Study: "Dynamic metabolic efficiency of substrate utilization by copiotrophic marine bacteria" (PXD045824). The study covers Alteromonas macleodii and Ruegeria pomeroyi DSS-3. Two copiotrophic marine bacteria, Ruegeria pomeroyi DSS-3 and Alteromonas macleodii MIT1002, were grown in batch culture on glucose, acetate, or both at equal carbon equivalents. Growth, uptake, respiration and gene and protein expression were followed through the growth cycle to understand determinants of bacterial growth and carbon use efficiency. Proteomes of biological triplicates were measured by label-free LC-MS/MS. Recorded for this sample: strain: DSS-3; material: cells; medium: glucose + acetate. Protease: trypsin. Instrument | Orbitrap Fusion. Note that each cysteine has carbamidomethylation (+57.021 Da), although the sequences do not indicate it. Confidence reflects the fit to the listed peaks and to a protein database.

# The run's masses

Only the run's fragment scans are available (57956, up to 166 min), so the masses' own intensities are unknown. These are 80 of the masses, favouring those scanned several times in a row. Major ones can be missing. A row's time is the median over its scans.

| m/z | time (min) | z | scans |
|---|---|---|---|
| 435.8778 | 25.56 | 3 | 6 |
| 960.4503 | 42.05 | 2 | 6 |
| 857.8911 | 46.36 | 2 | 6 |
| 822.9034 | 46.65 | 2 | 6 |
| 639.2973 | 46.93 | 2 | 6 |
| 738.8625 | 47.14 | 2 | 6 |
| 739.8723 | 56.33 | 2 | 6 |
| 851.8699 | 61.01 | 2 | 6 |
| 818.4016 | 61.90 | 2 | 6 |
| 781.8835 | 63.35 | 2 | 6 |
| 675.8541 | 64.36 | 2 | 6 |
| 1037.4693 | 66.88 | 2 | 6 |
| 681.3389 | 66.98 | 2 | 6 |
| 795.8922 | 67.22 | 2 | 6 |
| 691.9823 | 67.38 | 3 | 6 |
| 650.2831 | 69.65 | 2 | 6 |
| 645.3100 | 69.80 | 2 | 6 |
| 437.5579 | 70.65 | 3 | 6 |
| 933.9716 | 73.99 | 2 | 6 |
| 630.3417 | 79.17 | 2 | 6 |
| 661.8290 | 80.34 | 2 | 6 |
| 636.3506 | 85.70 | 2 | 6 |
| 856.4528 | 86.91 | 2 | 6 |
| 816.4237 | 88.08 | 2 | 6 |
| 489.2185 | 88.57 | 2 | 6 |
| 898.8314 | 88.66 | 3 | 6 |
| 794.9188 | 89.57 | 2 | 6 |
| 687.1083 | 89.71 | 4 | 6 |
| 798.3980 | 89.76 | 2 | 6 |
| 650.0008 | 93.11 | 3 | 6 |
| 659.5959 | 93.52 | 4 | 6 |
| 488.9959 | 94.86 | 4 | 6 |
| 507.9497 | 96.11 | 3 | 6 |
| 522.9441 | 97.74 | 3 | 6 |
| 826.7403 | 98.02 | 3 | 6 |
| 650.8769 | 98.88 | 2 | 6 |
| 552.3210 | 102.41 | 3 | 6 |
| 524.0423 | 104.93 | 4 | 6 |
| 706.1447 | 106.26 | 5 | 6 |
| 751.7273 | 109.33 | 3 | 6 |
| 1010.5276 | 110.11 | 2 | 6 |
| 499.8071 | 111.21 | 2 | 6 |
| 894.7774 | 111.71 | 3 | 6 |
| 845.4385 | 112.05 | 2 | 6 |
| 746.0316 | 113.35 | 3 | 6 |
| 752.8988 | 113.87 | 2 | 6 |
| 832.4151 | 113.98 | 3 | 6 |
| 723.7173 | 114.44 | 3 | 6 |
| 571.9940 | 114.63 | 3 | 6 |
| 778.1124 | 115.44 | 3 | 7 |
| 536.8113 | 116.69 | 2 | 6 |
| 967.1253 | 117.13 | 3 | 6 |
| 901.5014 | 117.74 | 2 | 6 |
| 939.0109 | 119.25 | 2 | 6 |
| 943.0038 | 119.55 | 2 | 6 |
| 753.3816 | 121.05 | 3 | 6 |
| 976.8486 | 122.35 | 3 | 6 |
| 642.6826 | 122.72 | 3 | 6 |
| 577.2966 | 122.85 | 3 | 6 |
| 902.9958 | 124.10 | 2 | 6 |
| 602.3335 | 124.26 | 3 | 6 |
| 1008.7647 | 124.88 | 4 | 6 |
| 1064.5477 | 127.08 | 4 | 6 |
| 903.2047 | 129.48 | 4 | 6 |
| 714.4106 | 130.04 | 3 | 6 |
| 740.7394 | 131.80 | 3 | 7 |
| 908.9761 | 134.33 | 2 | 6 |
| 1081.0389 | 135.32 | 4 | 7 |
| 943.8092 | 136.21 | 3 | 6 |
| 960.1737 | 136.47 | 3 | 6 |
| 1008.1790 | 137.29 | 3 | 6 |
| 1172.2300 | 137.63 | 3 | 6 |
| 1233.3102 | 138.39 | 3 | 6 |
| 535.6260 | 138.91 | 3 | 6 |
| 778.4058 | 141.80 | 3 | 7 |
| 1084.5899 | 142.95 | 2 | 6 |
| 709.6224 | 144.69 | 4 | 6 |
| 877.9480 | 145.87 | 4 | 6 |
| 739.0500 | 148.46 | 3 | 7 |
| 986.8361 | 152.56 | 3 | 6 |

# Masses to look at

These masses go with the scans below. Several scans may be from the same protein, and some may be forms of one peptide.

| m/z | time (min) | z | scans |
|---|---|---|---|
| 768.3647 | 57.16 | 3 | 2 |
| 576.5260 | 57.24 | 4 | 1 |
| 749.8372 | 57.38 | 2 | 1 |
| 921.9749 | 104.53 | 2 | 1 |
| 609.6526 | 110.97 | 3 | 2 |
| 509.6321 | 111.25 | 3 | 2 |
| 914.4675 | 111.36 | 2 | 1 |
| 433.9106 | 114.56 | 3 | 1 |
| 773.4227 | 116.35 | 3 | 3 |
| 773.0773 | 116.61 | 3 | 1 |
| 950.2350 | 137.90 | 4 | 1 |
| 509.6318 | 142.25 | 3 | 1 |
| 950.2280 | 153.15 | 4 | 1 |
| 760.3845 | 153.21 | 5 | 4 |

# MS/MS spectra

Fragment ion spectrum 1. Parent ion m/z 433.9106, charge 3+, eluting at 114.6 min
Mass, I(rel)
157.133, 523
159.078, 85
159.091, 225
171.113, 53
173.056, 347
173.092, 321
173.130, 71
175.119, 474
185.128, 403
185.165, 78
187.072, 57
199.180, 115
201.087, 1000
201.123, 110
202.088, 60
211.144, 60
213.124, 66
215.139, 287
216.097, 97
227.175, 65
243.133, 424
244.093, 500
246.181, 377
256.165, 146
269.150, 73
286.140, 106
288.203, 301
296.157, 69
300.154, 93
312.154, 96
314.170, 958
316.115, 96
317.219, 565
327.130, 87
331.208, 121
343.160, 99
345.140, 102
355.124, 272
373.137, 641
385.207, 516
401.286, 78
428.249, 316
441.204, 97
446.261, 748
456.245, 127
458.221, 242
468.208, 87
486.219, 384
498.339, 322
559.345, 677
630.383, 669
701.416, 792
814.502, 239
Ranking:
- GDAEILAAIEAVK - confident
Source protein: Isocitrate dehydrogenase [NADP] (icd, Q5LKR6)
Peak assignments: 157.133 (int(LA-CO)) | 159.078 (int(DA-CO)) | 171.113 (int(AV)) | 173.056 (b_2+) | 173.092 (int(AE-CO)) | 185.128 (int(LA)) | 187.072 (int(DA)) | 199.180 (int(IL-CO)) | 201.087 (int(AE)) | 202.088 (int(AE) isotope) | 215.139 (int(EI-CO)) | 216.097 (a_3+) | 227.175 (int(IL)) | 243.133 (int(EI)) | 244.093 (b_3+) | 246.181 (y_2+) | 256.165 (int(LAA)) | 300.154 (int(EAV)) | 314.170 (int(AEI)) | 316.115 (int(DAE)) | 317.219 (y_3+) | 345.140 (a_4+) | 355.124 (b_4-H2O+) | 373.137 (b_4+) | 385.207 (int(AAIE)) | 428.249 (y_4-H2O+) | 446.261 (y_4+) | 458.221 (a_5+) | 468.208 (b_5-H2O+) | 486.219 (b_5+) | 559.345 (y_5+) | 630.383 (y_6+) | 701.416 (y_7+) | 814.502 (y_8+)

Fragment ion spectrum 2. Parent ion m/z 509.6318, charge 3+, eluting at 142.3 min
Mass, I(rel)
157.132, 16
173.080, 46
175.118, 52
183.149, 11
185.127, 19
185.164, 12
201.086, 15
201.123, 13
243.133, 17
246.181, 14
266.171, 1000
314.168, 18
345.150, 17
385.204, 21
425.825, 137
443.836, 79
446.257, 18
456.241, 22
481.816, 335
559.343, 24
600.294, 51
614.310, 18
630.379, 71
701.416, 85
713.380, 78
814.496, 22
Compared with scan 1, the neutral mass is about 227.16 Da heavier. Recurring here: scan 1's y_2+, y_4+, y_5+, y_6+, y_7+ and y_8+. Shifted by that mass: scan 1's b_4+ to 600.294 (b_6+ here), b_5+ to 713.380 (b_7+ here).
Ranking:
- VKGDAEILAAIEAVK - confident
Source protein: Isocitrate dehydrogenase [NADP] (icd, Q5LKR6)
Peak assignments: 246.181 (y_2+) | 446.257 (y_4+) | 559.343 (y_5+) | 600.294 (b_6+) | 630.379 (y_6+) | 701.416 (y_7+) | 713.380 (b_7+) | 814.496 (y_8+)

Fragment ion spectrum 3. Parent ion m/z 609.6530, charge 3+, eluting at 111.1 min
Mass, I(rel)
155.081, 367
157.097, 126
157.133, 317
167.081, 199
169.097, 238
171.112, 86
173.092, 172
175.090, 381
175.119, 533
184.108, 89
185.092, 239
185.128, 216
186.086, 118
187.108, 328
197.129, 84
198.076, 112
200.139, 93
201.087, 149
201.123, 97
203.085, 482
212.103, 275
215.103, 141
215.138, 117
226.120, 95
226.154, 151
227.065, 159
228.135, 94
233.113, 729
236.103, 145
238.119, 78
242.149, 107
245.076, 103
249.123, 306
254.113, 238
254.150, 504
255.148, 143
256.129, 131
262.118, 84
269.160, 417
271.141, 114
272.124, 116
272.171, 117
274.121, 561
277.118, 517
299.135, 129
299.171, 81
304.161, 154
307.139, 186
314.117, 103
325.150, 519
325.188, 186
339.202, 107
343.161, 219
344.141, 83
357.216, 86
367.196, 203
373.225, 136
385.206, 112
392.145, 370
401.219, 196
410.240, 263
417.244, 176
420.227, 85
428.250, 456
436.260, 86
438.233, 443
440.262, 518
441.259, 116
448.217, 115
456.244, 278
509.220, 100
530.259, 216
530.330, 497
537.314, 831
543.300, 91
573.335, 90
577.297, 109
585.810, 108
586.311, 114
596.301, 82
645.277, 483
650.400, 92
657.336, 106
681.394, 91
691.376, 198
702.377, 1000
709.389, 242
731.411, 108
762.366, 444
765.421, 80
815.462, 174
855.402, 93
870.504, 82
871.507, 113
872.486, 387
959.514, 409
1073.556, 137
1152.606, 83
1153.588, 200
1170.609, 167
Ranking:
- MAALGVNPNSGLGDLLER - confident
Source protein: Isocitrate dehydrogenase [NADP] (icd, Q5LKR6)
Peak assignments: 175.090 (a_2+) | 175.119 (y_1+) | 203.085 (b_2+) | 228.135 (int(GLG)) | 242.149 (int(ALG)) | 271.141 (int(GVN)) | 274.121 (b_3+) | 299.135 (int(PNS)) | 304.161 (y_2+) | 343.161 (int(GLGD)) | 417.244 (y_3+) | 530.330 (y_4+) | 543.300 (b_6+) | 577.297 (y_11-NH3++) | 585.810 (y_11++) | 586.311 (y_11++ isotope) | 657.336 (b_7+) | 702.377 (y_6+) | 815.462 (y_7+) | 872.486 (y_8+) | 959.514 (y_9+) | 1073.556 (y_10+) | 1152.606 (y_11-H2O+) | 1153.588 (y_11-NH3+) | 1170.609 (y_11+)

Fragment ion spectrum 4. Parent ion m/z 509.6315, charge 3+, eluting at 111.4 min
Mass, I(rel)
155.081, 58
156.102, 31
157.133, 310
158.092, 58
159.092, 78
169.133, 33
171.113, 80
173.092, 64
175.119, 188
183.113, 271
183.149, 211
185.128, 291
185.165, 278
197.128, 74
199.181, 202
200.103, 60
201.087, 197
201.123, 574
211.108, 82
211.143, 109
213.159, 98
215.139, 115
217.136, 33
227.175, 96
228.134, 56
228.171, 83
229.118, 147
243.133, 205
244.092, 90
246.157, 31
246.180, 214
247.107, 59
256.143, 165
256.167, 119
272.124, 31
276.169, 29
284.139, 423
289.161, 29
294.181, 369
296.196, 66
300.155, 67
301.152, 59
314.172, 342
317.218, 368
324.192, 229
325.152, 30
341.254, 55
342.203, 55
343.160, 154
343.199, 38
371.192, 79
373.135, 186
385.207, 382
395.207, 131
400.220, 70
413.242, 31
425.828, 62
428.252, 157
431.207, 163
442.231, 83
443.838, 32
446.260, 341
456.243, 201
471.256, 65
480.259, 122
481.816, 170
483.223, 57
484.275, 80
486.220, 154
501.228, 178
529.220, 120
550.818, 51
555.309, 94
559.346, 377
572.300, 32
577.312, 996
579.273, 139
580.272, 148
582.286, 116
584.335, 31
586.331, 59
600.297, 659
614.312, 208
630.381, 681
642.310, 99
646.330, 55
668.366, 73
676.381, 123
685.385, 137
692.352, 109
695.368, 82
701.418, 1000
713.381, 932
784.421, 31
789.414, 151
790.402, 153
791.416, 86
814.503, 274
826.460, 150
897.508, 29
Same precursor as scan 2, but 31 min earlier. The peaks in common include scan 2's b_6+, b_7+, y_2+, y_4+, y_5+, y_6+, y_7+ and y_8+.
Ranking:
- VKGDAEILAAIEAVK - confident
Source protein: Isocitrate dehydrogenase [NADP] (icd, Q5LKR6)
Peak assignments: 211.143 (b_2-NH3+) | 228.171 (b_2+) | 244.092 (int(GDA)) | 246.180 (y_2+) | 256.167 (int(LAA)) | 300.155 (int(EAV)) | 301.152 (int(KGD)) | 314.172 (int(AEI)) | 317.218 (y_3+) | 342.203 (y_7-H2O++) | 373.135 (int(GDAE)) | 385.207 (int(AAIE)) | 400.220 (b_4+) | 413.242 (int(IEAV)) | 428.252 (y_4-H2O+) | 446.260 (y_4+) | 471.256 (b_5+) | 559.346 (y_5+) | 572.300 (a_6+) | 582.286 (b_6-H2O+) | 600.297 (b_6+) | 630.381 (y_6+) | 685.385 (a_7+) | 695.368 (b_7-H2O+) | 701.418 (y_7+) | 713.381 (b_7+) | 814.503 (y_8+) | 826.460 (b_8+) | 897.508 (b_9+)

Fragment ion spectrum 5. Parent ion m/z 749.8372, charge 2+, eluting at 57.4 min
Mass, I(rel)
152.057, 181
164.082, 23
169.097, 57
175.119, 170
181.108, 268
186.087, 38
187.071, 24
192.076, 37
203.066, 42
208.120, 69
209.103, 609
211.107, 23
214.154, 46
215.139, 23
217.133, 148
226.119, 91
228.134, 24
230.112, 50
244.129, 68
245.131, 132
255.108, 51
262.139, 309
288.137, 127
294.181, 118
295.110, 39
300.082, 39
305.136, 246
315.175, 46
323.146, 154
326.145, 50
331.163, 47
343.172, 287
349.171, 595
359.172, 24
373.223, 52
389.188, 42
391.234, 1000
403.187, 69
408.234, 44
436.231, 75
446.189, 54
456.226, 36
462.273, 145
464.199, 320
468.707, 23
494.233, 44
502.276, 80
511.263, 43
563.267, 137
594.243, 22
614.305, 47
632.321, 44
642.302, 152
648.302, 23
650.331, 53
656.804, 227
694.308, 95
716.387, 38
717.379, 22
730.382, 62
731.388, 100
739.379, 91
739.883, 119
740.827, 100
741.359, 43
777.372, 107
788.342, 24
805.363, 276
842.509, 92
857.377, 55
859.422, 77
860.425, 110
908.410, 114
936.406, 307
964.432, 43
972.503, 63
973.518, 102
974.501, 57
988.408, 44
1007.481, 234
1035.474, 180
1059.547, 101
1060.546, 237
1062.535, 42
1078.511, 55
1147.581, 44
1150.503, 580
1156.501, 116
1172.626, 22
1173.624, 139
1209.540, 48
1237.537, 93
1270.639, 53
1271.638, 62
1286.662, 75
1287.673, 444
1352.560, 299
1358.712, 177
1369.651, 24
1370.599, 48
Ranking:
- ADRPAMYMVDSDK - confident
Source protein: Isocitrate dehydrogenase [NADP] (icd, Q5LKR6)
Peak assignments: 187.071 (b_2+) | 244.129 (y_2-H2O+) | 262.139 (y_2+) | 315.175 (a_3+) | 326.145 (b_3-NH3+) | 331.163 (y_3-H2O+) | 343.172 (b_3+) | 349.171 (y_3+) | 403.187 (b_7++) | 446.189 (y_4-H2O+) | 464.199 (y_4+) | 468.707 (b_8++) | 494.233 (b_5-NH3+) | 511.263 (b_5+) | 563.267 (y_5+) | 594.243 (int(PAMYM)) | 614.305 (a_6+) | 642.302 (b_6+) | 656.804 (y_11++) | 694.308 (y_6+) | 740.827 (parent-H2O++) | 777.372 (a_7+) | 788.342 (b_7-NH3+) | 805.363 (b_7+) | 857.377 (y_7+) | 908.410 (a_8+) | 936.406 (b_8+) | 988.408 (y_8+) | 1007.481 (a_9+) | 1035.474 (b_9+) | 1150.503 (b_10+) | 1156.501 (y_10+) | 1209.540 (a_11+) | 1237.537 (b_11+) | 1352.560 (b_12+)

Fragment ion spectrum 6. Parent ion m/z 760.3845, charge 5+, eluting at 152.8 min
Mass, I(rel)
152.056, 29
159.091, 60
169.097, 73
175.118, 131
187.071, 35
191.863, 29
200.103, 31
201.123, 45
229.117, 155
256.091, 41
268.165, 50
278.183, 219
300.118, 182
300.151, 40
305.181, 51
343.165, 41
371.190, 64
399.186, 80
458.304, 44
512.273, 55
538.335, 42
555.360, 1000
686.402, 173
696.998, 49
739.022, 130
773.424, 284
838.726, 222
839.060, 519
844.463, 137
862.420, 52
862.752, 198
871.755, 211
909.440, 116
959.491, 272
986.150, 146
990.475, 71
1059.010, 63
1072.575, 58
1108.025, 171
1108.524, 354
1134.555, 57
Ranking:
- ADRPAMYMVDSDKGITNLHVPSDVIIDASMPAVIR - probable
Source protein: Isocitrate dehydrogenase [NADP] (icd, Q5LKR6)
Peak assignments: 169.097 (int(PA)) | 175.118 (y_1+) | 187.071 (b_2+) | 201.123 (int(ID-CO)) | 229.117 (int(ID)) | 268.165 (int(PAV)) | 278.183 (y_5++) | 300.118 (int(PSD)) | 300.151 (int(IDA)) | 343.165 (b_3+) | 399.186 (int(VPSD)) | 458.304 (y_4+) | 538.335 (y_5-NH3+) | 555.360 (y_5+) | 686.402 (y_6+) | 739.022 (b_20+++) | 773.424 (y_7+) | 838.726 (b_23+++) | 839.060 (b_23+++ isotope) | 844.463 (y_8+) | 871.755 (b_24+++) | 909.440 (b_25+++) | 959.491 (y_9+) | 1072.575 (y_10+) | 1108.025 (b_20++) | 1108.524 (b_20++ isotope)

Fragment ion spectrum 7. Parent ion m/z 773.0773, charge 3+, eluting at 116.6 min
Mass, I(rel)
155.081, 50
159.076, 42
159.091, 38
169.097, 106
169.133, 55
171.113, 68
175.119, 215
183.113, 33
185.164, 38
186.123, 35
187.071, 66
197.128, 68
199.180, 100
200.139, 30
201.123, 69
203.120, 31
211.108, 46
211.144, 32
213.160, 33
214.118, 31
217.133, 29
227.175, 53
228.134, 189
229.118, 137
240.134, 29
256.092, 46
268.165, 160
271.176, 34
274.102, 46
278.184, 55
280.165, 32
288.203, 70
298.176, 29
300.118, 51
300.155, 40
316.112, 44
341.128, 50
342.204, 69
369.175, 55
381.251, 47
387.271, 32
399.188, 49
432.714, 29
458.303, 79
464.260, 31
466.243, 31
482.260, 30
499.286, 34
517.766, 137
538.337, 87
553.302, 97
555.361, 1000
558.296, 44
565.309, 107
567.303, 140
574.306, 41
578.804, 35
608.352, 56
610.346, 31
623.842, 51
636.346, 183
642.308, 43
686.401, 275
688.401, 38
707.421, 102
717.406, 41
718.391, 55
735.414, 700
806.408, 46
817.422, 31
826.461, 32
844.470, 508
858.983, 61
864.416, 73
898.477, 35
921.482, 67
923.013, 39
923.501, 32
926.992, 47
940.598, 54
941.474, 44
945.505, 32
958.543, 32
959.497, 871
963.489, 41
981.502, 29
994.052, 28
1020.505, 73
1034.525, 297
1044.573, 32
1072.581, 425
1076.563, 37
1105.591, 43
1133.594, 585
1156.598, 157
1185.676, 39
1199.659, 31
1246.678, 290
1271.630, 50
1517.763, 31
Ranking: unknown

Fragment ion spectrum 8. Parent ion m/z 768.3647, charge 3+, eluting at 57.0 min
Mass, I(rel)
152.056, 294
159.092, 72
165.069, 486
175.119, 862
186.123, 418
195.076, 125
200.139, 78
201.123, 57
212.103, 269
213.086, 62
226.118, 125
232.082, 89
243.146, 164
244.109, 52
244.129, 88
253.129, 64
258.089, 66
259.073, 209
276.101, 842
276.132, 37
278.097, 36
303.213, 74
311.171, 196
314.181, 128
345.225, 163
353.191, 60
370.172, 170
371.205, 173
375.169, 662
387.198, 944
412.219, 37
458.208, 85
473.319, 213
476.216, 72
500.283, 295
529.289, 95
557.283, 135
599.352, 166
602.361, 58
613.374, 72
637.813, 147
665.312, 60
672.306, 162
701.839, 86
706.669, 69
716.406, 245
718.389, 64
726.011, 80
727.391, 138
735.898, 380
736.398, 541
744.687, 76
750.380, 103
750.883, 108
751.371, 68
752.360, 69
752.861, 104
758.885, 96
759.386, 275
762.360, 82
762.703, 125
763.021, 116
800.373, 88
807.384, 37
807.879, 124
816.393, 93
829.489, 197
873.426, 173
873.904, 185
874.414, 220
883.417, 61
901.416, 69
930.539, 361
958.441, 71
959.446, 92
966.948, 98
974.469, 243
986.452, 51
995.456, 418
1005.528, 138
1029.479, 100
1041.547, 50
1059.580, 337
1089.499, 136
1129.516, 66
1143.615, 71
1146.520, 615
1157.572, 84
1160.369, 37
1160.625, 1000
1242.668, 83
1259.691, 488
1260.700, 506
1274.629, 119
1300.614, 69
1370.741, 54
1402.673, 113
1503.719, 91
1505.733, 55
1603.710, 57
Ranking:
- AGGKGWDQTGAKGDTNCVIPDR - confident
Source protein: Isocitrate dehydrogenase [NADP] (icd, Q5LKR6)
Peak assignments: 159.092 (immonium W) | 175.119 (y_1+) | 243.146 (int(GGK)) | 314.181 (b_4+) | 353.191 (b_5-H2O+) | 370.172 (y_3-NH3+) | 371.205 (b_5+) | 387.198 (y_3+) | 500.283 (y_4+) | 529.289 (a_6+) | 557.283 (b_6+) | 599.352 (y_5+) | 637.813 (y_11++) | 665.312 (b_14++) | 672.306 (b_7+) | 701.839 (y_13++) | 706.669 (y_19+++) | 744.687 (y_21+++) | 752.360 (y_14++) | 752.861 (y_14++ isotope) | 759.386 (y_6+) | 762.360 (parent-H2O+++) | 800.373 (b_8+) | 807.384 (y_15-H2O++) | 807.879 (y_15-NH3++) | 816.393 (y_15++) | 873.426 (y_7+) | 873.904 (y_16++) | 901.416 (b_9+) | 958.441 (b_10+) | 966.948 (y_17++) | 974.469 (y_8+) | 986.452 (y_18-H2O++) | 995.456 (y_18++) | 1029.479 (b_11+) | 1089.499 (y_9+) | 1146.520 (y_10+) | 1157.572 (b_12+) | 1274.629 (y_11+) | 1402.673 (y_13+) | 1503.719 (y_14+)
Looks chimeric with: M[Oxidation]QVTETLNEGLKR, charge 2, m/z 767.90; its peaks: 276.101 (b_2+) | 303.213 (y_2+) | 375.169 (b_3+) | 473.319 (y_4+) | 476.216 (b_4+) | 602.361 (y_5+) | 716.406 (y_6+) | 829.489 (y_7+) | 930.539 (y_8+) | 1059.580 (y_9+) | 1160.625 (y_10+) | 1259.691 (y_11+)

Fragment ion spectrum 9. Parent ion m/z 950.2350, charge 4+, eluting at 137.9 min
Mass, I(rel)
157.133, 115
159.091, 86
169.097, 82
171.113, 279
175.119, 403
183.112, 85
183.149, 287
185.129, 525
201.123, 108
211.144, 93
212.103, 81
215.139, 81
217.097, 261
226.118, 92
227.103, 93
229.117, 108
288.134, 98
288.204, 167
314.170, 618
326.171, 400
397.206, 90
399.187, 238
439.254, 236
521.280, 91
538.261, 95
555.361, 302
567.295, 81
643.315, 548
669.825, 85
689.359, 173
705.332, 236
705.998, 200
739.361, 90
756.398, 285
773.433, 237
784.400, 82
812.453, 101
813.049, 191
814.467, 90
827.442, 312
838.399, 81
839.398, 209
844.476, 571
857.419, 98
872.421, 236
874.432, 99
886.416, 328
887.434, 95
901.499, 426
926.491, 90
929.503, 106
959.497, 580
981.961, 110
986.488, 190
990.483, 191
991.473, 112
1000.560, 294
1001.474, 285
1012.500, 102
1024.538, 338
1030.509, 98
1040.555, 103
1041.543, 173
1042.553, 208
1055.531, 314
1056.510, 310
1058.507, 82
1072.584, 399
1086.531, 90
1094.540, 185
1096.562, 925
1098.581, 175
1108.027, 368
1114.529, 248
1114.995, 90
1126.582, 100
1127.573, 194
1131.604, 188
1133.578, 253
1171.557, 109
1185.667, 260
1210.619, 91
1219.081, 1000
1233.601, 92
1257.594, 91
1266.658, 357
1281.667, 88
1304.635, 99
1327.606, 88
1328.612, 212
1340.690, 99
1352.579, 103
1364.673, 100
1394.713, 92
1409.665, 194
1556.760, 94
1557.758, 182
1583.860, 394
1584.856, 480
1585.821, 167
The same neutral mass as scan 6, in a different charge state, but 15 min earlier. The peaks in common include that scan's b_20++, y_1+, y_5+, y_7+, y_8+, y_9+ and y_10+.
Ranking:
- ADRPAMYMVDSDKGITNLHVPSDVIIDASMPAVIR - probable
Source protein: Isocitrate dehydrogenase [NADP] (icd, Q5LKR6)
Peak assignments: 175.119 (y_1+) | 212.103 (b_4-NH3++) | 288.204 (y_2+) | 399.187 (int(VPSD)) | 555.361 (y_5+) | 705.998 (b_19+++) | 756.398 (y_7-NH3+) | 773.433 (y_7+) | 827.442 (y_8-NH3+) | 844.476 (y_8+) | 901.499 (y_17-H2O++) | 959.497 (y_9+) | 1058.507 (b_19++) | 1072.584 (y_10+) | 1096.562 (y_30+++) | 1108.027 (b_20++) | 1185.667 (y_11+) | 1257.594 (b_23++) | 1352.579 (b_12+) | 1556.760 (b_29++) | 1583.860 (y_15+) | 1584.856 (y_15+ isotope)

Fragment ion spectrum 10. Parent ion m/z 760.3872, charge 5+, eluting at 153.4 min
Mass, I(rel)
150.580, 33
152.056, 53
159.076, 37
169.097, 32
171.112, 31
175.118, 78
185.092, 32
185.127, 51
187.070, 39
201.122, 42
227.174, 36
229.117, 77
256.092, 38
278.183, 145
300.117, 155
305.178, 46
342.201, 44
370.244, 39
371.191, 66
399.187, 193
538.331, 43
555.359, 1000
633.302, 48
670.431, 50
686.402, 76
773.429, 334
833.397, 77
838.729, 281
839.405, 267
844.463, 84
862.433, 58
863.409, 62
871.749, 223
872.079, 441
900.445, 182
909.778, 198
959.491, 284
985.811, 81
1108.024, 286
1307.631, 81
Same neutral mass as scan 9, at another charge, but 15 min later. Recurring here: scan 9's b_20++, y_1+, y_5+, y_7+, y_8+ and y_9+.
Ranking:
- ADRPAMYMVDSDKGITNLHVPSDVIIDASMPAVIR - probable
Source protein: Isocitrate dehydrogenase [NADP] (icd, Q5LKR6)
Peak assignments: 159.076 (a_2+) | 169.097 (int(PA)) | 171.112 (int(GI)) | 175.118 (y_1+) | 185.092 (int(PS)) | 187.070 (b_2+) | 201.122 (int(ID-CO)) | 227.174 (int(II)) | 229.117 (int(ID)) | 278.183 (y_5++) | 300.117 (int(PSD)) | 342.201 (int(IID)) | 370.244 (y_3-NH3+) | 399.187 (int(VPSD)) | 538.331 (y_5-NH3+) | 555.359 (y_5+) | 686.402 (y_6+) | 773.429 (y_7+) | 838.729 (b_23+++) | 844.463 (y_8+) | 871.749 (b_24+++) | 872.079 (b_24+++ isotope) | 959.491 (y_9+) | 1108.024 (b_20++)

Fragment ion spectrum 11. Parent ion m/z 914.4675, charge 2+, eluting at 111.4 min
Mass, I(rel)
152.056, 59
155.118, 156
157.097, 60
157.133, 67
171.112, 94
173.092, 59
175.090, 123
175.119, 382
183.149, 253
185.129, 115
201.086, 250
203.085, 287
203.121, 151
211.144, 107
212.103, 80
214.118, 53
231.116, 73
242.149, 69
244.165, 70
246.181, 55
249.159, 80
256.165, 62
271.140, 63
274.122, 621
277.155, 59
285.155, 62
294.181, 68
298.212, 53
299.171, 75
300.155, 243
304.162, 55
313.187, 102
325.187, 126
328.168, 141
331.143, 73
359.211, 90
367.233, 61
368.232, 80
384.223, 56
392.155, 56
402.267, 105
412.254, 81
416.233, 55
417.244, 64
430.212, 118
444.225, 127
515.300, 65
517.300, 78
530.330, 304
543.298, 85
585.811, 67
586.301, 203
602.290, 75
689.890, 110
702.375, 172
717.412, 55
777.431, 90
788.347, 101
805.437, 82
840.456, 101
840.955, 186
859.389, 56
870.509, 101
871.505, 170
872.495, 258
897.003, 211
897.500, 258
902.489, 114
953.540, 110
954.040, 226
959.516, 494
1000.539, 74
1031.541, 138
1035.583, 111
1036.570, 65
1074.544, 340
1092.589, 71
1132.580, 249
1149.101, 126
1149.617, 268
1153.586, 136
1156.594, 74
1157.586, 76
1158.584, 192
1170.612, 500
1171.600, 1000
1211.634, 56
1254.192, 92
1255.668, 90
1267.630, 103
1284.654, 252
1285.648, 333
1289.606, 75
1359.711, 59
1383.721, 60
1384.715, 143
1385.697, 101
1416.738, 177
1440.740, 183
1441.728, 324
Compared with scan 3, this peptide measures about 0.98 Da heavier. Recurring here: that scan's b_3+, b_6+, y_1+, y_2+, y_3+, y_4+, y_6+ and y_9+. Moved by the same mass, divided by the ion's charge: scan 3's y_10+ to 1074.544, y_11+ to 1171.600, y_11++ to 586.301.
Ranking:
- MAALGVNPN[Deamidated]SGLGDLLER - likely
- MAALGVN[Deamidated]PNSGLGDLLER - unlikely
- MAALGVNPNSGLGDLLER at M+1 - unlikely
Source protein: Isocitrate dehydrogenase [NADP] (icd, Q5LKR6)
Peak assignments for the first candidate: 175.090 (a_2+) | 175.119 (y_1+) | 203.085 (b_2+) | 242.149 (int(ALG)) | 256.165 (int(AAL)) | 271.140 (int(GVN)) | 274.122 (b_3+) | 304.162 (y_2+) | 313.187 (int(AALG)) | 384.223 (int(LGVN)) | 416.233 (a_5+) | 417.244 (y_3+) | 444.225 (b_5+) | 515.300 (a_6+) | 530.330 (y_4+) | 543.298 (b_6+) | 586.301 (y_11++) | 702.375 (y_6+) | 959.516 (y_9+) | 1074.544 (y_10+) | 1153.586 (y_11-H2O+) | 1171.600 (y_11+) | 1267.630 (y_12-H2O+) | 1285.648 (y_12+) | 1384.715 (y_13+) | 1441.728 (y_14+)

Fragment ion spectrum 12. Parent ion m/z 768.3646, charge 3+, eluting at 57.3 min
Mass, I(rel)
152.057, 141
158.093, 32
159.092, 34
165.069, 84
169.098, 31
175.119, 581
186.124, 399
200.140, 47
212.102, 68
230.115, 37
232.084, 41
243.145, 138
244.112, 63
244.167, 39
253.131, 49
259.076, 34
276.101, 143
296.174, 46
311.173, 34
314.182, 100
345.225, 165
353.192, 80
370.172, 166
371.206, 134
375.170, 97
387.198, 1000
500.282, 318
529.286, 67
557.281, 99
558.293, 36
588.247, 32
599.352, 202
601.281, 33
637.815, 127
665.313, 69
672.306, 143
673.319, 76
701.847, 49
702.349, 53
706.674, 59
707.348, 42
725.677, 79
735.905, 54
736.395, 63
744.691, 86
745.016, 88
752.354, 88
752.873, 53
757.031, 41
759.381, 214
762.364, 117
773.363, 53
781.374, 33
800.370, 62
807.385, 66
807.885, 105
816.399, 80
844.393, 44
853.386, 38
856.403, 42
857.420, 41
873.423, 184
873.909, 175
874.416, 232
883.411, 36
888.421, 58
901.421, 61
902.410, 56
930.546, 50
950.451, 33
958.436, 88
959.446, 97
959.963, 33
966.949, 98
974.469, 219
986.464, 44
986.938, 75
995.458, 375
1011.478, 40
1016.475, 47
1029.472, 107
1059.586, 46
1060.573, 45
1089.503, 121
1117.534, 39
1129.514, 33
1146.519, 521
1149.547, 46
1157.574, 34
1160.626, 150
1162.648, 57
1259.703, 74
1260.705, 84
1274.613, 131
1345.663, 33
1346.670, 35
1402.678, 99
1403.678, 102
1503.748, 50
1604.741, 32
Same precursor as scan 8 and at about the same time. Shared peaks include that scan's y_14+, y_14++, y_15++, y_16++, y_17++, y_18++, y_19+++ and y_21+++.
Ranking:
- AGGKGWDQTGAKGDTNCVIPDR - confident
Source protein: Isocitrate dehydrogenase [NADP] (icd, Q5LKR6)
Peak assignments: 158.093 (a_3+) | 159.092 (immonium W) | 175.119 (y_1+) | 186.124 (int(GK)) | 200.140 (int(AK)) | 212.102 (int(QT-H2O)) | 230.115 (int(QT)) | 243.145 (int(GGK)) | 296.174 (b_4-H2O+) | 314.182 (b_4+) | 353.192 (b_5-H2O+) | 370.172 (y_3-NH3+) | 371.206 (b_5+) | 387.198 (y_3+) | 500.282 (y_4+) | 529.286 (a_6+) | 557.281 (b_6+) | 599.352 (y_5+) | 637.815 (y_11++) | 665.313 (b_14++) | 672.306 (b_7+) | 673.319 (y_12++) | 701.847 (y_13++) | 702.349 (y_13++ isotope) | 706.674 (y_19+++) | 725.677 (y_20+++) | 744.691 (y_21+++) | 752.354 (y_14++) | 759.381 (y_6+) | 762.364 (parent-H2O+++) | 800.370 (b_8+) | 807.385 (y_15-H2O++) | 807.885 (y_15-NH3++) | 816.399 (y_15++) | 856.403 (y_7-NH3+) | 873.423 (y_7+) | 873.909 (y_16++) | 874.416 (y_16++ isotope) | 883.411 (b_9-H2O+) | 901.421 (b_9+) | 902.410 (b_18++) | 950.451 (b_19-NH3++) | 958.436 (b_10+) | 959.446 (b_10+ isotope) | 966.949 (y_17++) | 974.469 (y_8+) | 986.464 (y_18-H2O++) | 986.938 (y_18-NH3++) | 995.458 (y_18++) | 1011.478 (b_11-H2O+) | 1029.472 (b_11+) | 1089.503 (y_9+) | 1129.514 (y_10-NH3+) | 1146.519 (y_10+) | 1157.574 (b_12+) | 1274.613 (y_11+) | 1345.663 (y_12+) | 1346.670 (y_12+ isotope) | 1402.678 (y_13+) | 1403.678 (y_13+ isotope) | 1503.748 (y_14+)
Looks chimeric with: M[Oxidation]QVTETLNEGLKR, charge 2, m/z 767.90; its peaks: 276.101 (b_2+) | 375.170 (b_3+) | 1059.586 (y_9+) | 1160.626 (y_10+) | 1259.703 (y_11+)

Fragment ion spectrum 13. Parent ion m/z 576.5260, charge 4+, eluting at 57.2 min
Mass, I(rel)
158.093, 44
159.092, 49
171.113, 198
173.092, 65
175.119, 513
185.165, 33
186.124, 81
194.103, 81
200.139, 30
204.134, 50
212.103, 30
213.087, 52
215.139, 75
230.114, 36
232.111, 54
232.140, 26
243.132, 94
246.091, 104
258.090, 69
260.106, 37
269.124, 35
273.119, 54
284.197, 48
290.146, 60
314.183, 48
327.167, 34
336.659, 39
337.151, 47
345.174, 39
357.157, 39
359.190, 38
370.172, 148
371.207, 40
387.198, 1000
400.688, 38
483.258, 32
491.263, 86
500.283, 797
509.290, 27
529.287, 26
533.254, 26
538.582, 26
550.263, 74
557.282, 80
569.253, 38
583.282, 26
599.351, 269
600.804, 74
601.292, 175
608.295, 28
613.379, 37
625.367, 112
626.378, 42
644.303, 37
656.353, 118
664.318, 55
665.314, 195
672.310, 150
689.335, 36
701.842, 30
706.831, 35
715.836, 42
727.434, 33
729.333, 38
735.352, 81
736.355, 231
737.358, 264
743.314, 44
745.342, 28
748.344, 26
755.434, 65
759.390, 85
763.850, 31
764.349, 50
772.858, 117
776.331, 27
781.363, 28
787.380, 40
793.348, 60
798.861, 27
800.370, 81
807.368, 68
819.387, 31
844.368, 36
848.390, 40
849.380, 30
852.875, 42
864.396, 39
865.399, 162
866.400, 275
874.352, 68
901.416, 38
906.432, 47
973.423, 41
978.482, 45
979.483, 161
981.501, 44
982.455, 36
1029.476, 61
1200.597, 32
Same neutral mass as scan 8, at another charge and at about the same time. The peaks in common include that scan's b_11+, b_14++, y_1+, y_3+, y_4+, y_5+, y_6+ and y_13++.
Ranking:
- AGGKGWDQTGAKGDTNCVIPDR - confident
Source protein: Isocitrate dehydrogenase [NADP] (icd, Q5LKR6)
Peak assignments: 158.093 (a_3+) | 159.092 (immonium W) | 175.119 (y_1+) | 186.124 (int(GK)) | 194.103 (y_3++) | 200.139 (int(AK)) | 212.103 (int(QT-H2O)) | 213.087 (int(PD)) | 230.114 (int(QT)) | 232.111 (int(CV-CO)) | 260.106 (int(CV)) | 273.119 (y_2-NH3+) | 290.146 (y_2+) | 314.183 (b_4+) | 336.659 (b_7++) | 370.172 (y_3-NH3+) | 371.207 (b_5+) | 387.198 (y_3+) | 400.688 (b_8++) | 483.258 (y_4-NH3+) | 500.283 (y_4+) | 529.287 (a_6+) | 557.282 (b_6+) | 599.351 (y_5+) | 665.314 (b_14++) | 672.310 (b_7+) | 701.842 (y_13++) | 706.831 (b_15-H2O++) | 715.836 (b_15++) | 759.390 (y_6+) | 763.850 (b_16-H2O++) | 764.349 (b_16-NH3++) | 772.858 (b_16++) | 800.370 (b_8+) | 844.368 (b_17-NH3++) | 852.875 (b_17++) | 865.399 (y_16-NH3++) | 901.416 (b_9+) | 1029.476 (b_11+)

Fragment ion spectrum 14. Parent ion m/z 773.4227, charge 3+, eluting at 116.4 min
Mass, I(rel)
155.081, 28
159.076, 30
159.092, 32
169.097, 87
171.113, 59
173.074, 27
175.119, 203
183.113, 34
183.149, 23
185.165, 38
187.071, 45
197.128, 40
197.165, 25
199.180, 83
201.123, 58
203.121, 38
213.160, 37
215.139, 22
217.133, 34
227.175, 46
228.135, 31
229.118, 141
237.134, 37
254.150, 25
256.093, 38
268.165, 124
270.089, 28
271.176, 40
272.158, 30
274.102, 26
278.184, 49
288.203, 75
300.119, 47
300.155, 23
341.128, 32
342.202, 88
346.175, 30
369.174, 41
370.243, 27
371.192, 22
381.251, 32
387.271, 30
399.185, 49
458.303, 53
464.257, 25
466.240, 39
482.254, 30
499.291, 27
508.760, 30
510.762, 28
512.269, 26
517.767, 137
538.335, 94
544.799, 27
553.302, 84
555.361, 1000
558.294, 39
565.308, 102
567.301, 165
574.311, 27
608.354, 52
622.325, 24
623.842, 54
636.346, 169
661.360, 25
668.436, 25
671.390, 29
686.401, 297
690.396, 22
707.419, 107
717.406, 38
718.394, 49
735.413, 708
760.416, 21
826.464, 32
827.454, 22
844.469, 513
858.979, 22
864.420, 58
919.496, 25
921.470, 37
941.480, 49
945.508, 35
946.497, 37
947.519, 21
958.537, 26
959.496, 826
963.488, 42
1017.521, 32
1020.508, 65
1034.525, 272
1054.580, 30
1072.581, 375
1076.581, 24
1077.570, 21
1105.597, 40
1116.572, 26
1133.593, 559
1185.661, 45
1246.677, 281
Against scan 6, the neutral mass is about 1479.64 Da lighter. Shared peaks include scan 6's y_1+, y_4+, y_5+, y_5++, y_6+, y_8+, y_9+ and y_10+.
Ranking:
- GITNLHVPSDVIIDASMPAVIR - confident
Source protein: Isocitrate dehydrogenase [NADP] (icd, Q5LKR6)
Peak assignments: 159.076 (int(AS)) | 169.097 (int(PA)) | 171.113 (b_2+) | 175.119 (y_1+) | 185.165 (int(VI-CO)) | 187.071 (int(DA)) | 197.128 (int(VP)) | 199.180 (int(II-CO)) | 201.123 (int(ID-CO)) | 213.160 (int(VI)) | 215.139 (int(IT)) | 227.175 (int(II)) | 228.135 (int(NL)) | 229.118 (int(ID)) | 237.134 (int(HV)) | 254.150 (b_3-H2O+) | 256.093 (int(DAS-H2O)) | 268.165 (int(PAV)) | 271.176 (y_2-NH3+) | 272.158 (b_3+) | 274.102 (int(DAS)) | 278.184 (y_5++) | 288.203 (y_2+) | 300.119 (int(PSD)) | 300.155 (int(IDA)) | 342.202 (int(IID)) | 369.174 (b_4-NH3+) | 370.243 (y_3-NH3+) | 381.251 (int(PAVI)) | 387.271 (y_3+) | 399.185 (int(VPSD)) | 458.303 (y_4+) | 466.240 (int(TNLH)) | 499.291 (b_5+) | 508.760 (b_10-H2O++) | 512.269 (int(PSDVI)) | 517.767 (b_10++) | 538.335 (y_5-NH3+) | 555.361 (y_5+) | 558.294 (b_11-H2O++) | 567.301 (b_11++) | 608.354 (a_6+) | 623.842 (b_12++) | 636.346 (b_6+) | 686.401 (y_6+) | 707.419 (a_7+) | 717.406 (b_7-H2O+) | 718.394 (b_7-NH3+) | 735.413 (b_7+) | 826.464 (y_8-H2O+) | 844.469 (y_8+) | 919.496 (b_9+) | 941.480 (y_9-H2O+) | 959.496 (y_9+) | 1034.525 (b_10+) | 1072.581 (y_10+) | 1105.597 (a_11+) | 1116.572 (b_11-NH3+) | 1133.593 (b_11+) | 1185.661 (y_11+) | 1246.677 (b_12+)

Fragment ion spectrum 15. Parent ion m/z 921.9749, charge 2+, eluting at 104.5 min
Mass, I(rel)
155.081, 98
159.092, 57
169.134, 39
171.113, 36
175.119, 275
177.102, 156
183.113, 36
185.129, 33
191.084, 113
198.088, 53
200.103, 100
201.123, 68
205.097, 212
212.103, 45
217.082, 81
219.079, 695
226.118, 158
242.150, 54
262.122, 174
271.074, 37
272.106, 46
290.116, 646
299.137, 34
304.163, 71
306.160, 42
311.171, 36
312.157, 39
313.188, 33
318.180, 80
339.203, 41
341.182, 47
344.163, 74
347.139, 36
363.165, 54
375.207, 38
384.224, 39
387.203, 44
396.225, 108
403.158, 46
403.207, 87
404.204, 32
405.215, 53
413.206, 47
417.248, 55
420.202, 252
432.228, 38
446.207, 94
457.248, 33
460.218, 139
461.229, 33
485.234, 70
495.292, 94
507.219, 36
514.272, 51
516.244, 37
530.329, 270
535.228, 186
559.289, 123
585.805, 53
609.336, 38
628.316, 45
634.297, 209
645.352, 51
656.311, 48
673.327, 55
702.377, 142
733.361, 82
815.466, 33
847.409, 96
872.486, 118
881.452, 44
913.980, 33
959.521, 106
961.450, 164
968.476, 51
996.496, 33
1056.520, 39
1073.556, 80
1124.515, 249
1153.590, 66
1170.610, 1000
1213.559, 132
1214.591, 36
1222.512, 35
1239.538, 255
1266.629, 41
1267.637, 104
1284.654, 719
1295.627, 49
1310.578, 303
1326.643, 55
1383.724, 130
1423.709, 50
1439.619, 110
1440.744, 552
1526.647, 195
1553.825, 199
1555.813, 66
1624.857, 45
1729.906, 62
Compared with scan 3, the neutral mass is about 16.00 Da heavier. Recurring here: scan 3's y_4+, y_6+, y_7+, y_8+, y_9+, y_10+, y_11+ and y_11++. Moved by the same mass: that scan's b_2+ to 219.079, b_3+ to 290.116, b_6+ to 559.289, b_7+ to 673.327.
Ranking:
- M[Oxidation]AALGVNPNSGLGDLLER - confident
Source protein: Isocitrate dehydrogenase [NADP] (icd, Q5LKR6)
Peak assignments: 155.081 (b_2-CH4SO+) | 171.113 (int(LG)) | 175.119 (y_1+) | 185.129 (int(AL)) | 191.084 (a_2+) | 212.103 (int(NP)) | 219.079 (b_2+) | 226.118 (b_3-CH4SO+) | 242.150 (int(ALG)) | 262.122 (a_3+) | 272.106 (b_3-H2O+) | 290.116 (b_3+) | 299.137 (int(PNS)) | 304.163 (y_2+) | 311.171 (int(VNP)) | 313.188 (int(AALG)) | 339.203 (b_4-CH4SO+) | 375.207 (a_4+) | 384.224 (int(LGVN)) | 396.225 (b_5-CH4SO+) | 403.207 (b_4+) | 417.248 (y_3+) | 432.228 (a_5+) | 460.218 (b_5+) | 495.292 (b_6-CH4SO+) | 530.329 (y_4+) | 559.289 (b_6+) | 585.805 (y_11++) | 609.336 (b_7-CH4SO+) | 645.352 (y_5+) | 656.311 (b_7-NH3+) | 673.327 (b_7+) | 702.377 (y_6+) | 815.466 (y_7+) | 872.486 (y_8+) | 959.521 (y_9+) | 1056.520 (y_10-NH3+) | 1073.556 (y_10+) | 1153.590 (y_11-NH3+) | 1170.610 (y_11+) | 1266.629 (y_12-H2O+) | 1267.637 (y_12-NH3+) | 1284.654 (y_12+) | 1383.724 (y_13+) | 1423.709 (y_14-NH3+) | 1440.744 (y_14+) | 1553.825 (y_15+) | 1624.857 (y_16+)
Looks chimeric with: GFLSEADYNNVVDNMR, charge 2, m/z 922.42; its peaks: 205.097 (b_2+) | 306.160 (y_2+) | 318.180 (b_3+) | 405.215 (b_4+) | 420.202 (y_3+) | 535.228 (y_4+) | 634.297 (y_5+) | 733.361 (y_6+) | 847.409 (y_7+) | 961.450 (y_8+) | 1124.515 (y_9+) | 1239.538 (y_10+) | 1310.578 (y_11+) | 1439.619 (y_12+) | 1526.647 (y_13+)

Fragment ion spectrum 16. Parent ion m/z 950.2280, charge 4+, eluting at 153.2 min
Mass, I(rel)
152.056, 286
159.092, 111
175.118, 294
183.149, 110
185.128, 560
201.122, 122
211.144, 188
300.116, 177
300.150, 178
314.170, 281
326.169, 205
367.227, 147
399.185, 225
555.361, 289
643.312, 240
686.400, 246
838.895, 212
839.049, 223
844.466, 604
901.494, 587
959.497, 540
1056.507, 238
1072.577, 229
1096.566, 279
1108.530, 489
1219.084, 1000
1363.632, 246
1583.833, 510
The same neutral mass as scan 6, at another charge and at about the same time. Recurring here: scan 6's y_1+, y_5+, y_6+, y_8+, y_9+ and y_10+.
Ranking:
- ADRPAMYMVDSDKGITNLHVPSDVIIDASMPAVIR - possible
Source protein: Isocitrate dehydrogenase [NADP] (icd, Q5LKR6), if the peptide is right
Peak assignments: 175.118 (y_1+) | 300.116 (int(PSD)) | 399.185 (int(VPSD)) | 555.361 (y_5+) | 686.400 (y_6+) | 844.466 (y_8+) | 959.497 (y_9+) | 1072.577 (y_10+) | 1583.833 (y_15+)

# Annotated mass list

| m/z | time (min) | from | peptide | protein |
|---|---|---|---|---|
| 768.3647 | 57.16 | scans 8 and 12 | AGGKGWDQTGAKGDTNCVIPDR | icd |
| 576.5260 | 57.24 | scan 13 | AGGKGWDQTGAKGDTNCVIPDR | icd |
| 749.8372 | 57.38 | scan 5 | ADRPAMYMVDSDK | icd |
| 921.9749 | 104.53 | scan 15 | M[Oxidation]AALGVNPNSGLGDLLER | icd |
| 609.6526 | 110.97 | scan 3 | MAALGVNPNSGLGDLLER | icd |
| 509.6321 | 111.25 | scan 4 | VKGDAEILAAIEAVK | icd |
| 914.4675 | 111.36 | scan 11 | MAALGVNPN[Deamidated]SGLGDLLER (modification uncertain) | icd |
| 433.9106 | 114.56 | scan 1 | GDAEILAAIEAVK | icd |
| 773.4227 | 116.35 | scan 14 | GITNLHVPSDVIIDASMPAVIR | icd |
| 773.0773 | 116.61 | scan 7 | unassigned | - |
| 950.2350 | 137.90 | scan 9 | ADRPAMYMVDSDKGITNLHVPSDVIIDASMPAVIR | icd |
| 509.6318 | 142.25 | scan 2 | VKGDAEILAAIEAVK | icd |
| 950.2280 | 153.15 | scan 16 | ADRPAMYMVDSDKGITNLHVPSDVIIDASMPAVIR (uncertain) | icd, if the peptide is right |
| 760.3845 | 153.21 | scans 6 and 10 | ADRPAMYMVDSDKGITNLHVPSDVIIDASMPAVIR | icd |

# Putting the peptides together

- Scans 1, 2, 3, 4, 5, 6, 8, 9, 10, 11, 12, 13, 14 and 15: 7 peptides of Isocitrate dehydrogenase [NADP] (icd, Q5LKR6). These scans cover residues 291-380 of its 737 residues. Scan 16 may belong here too.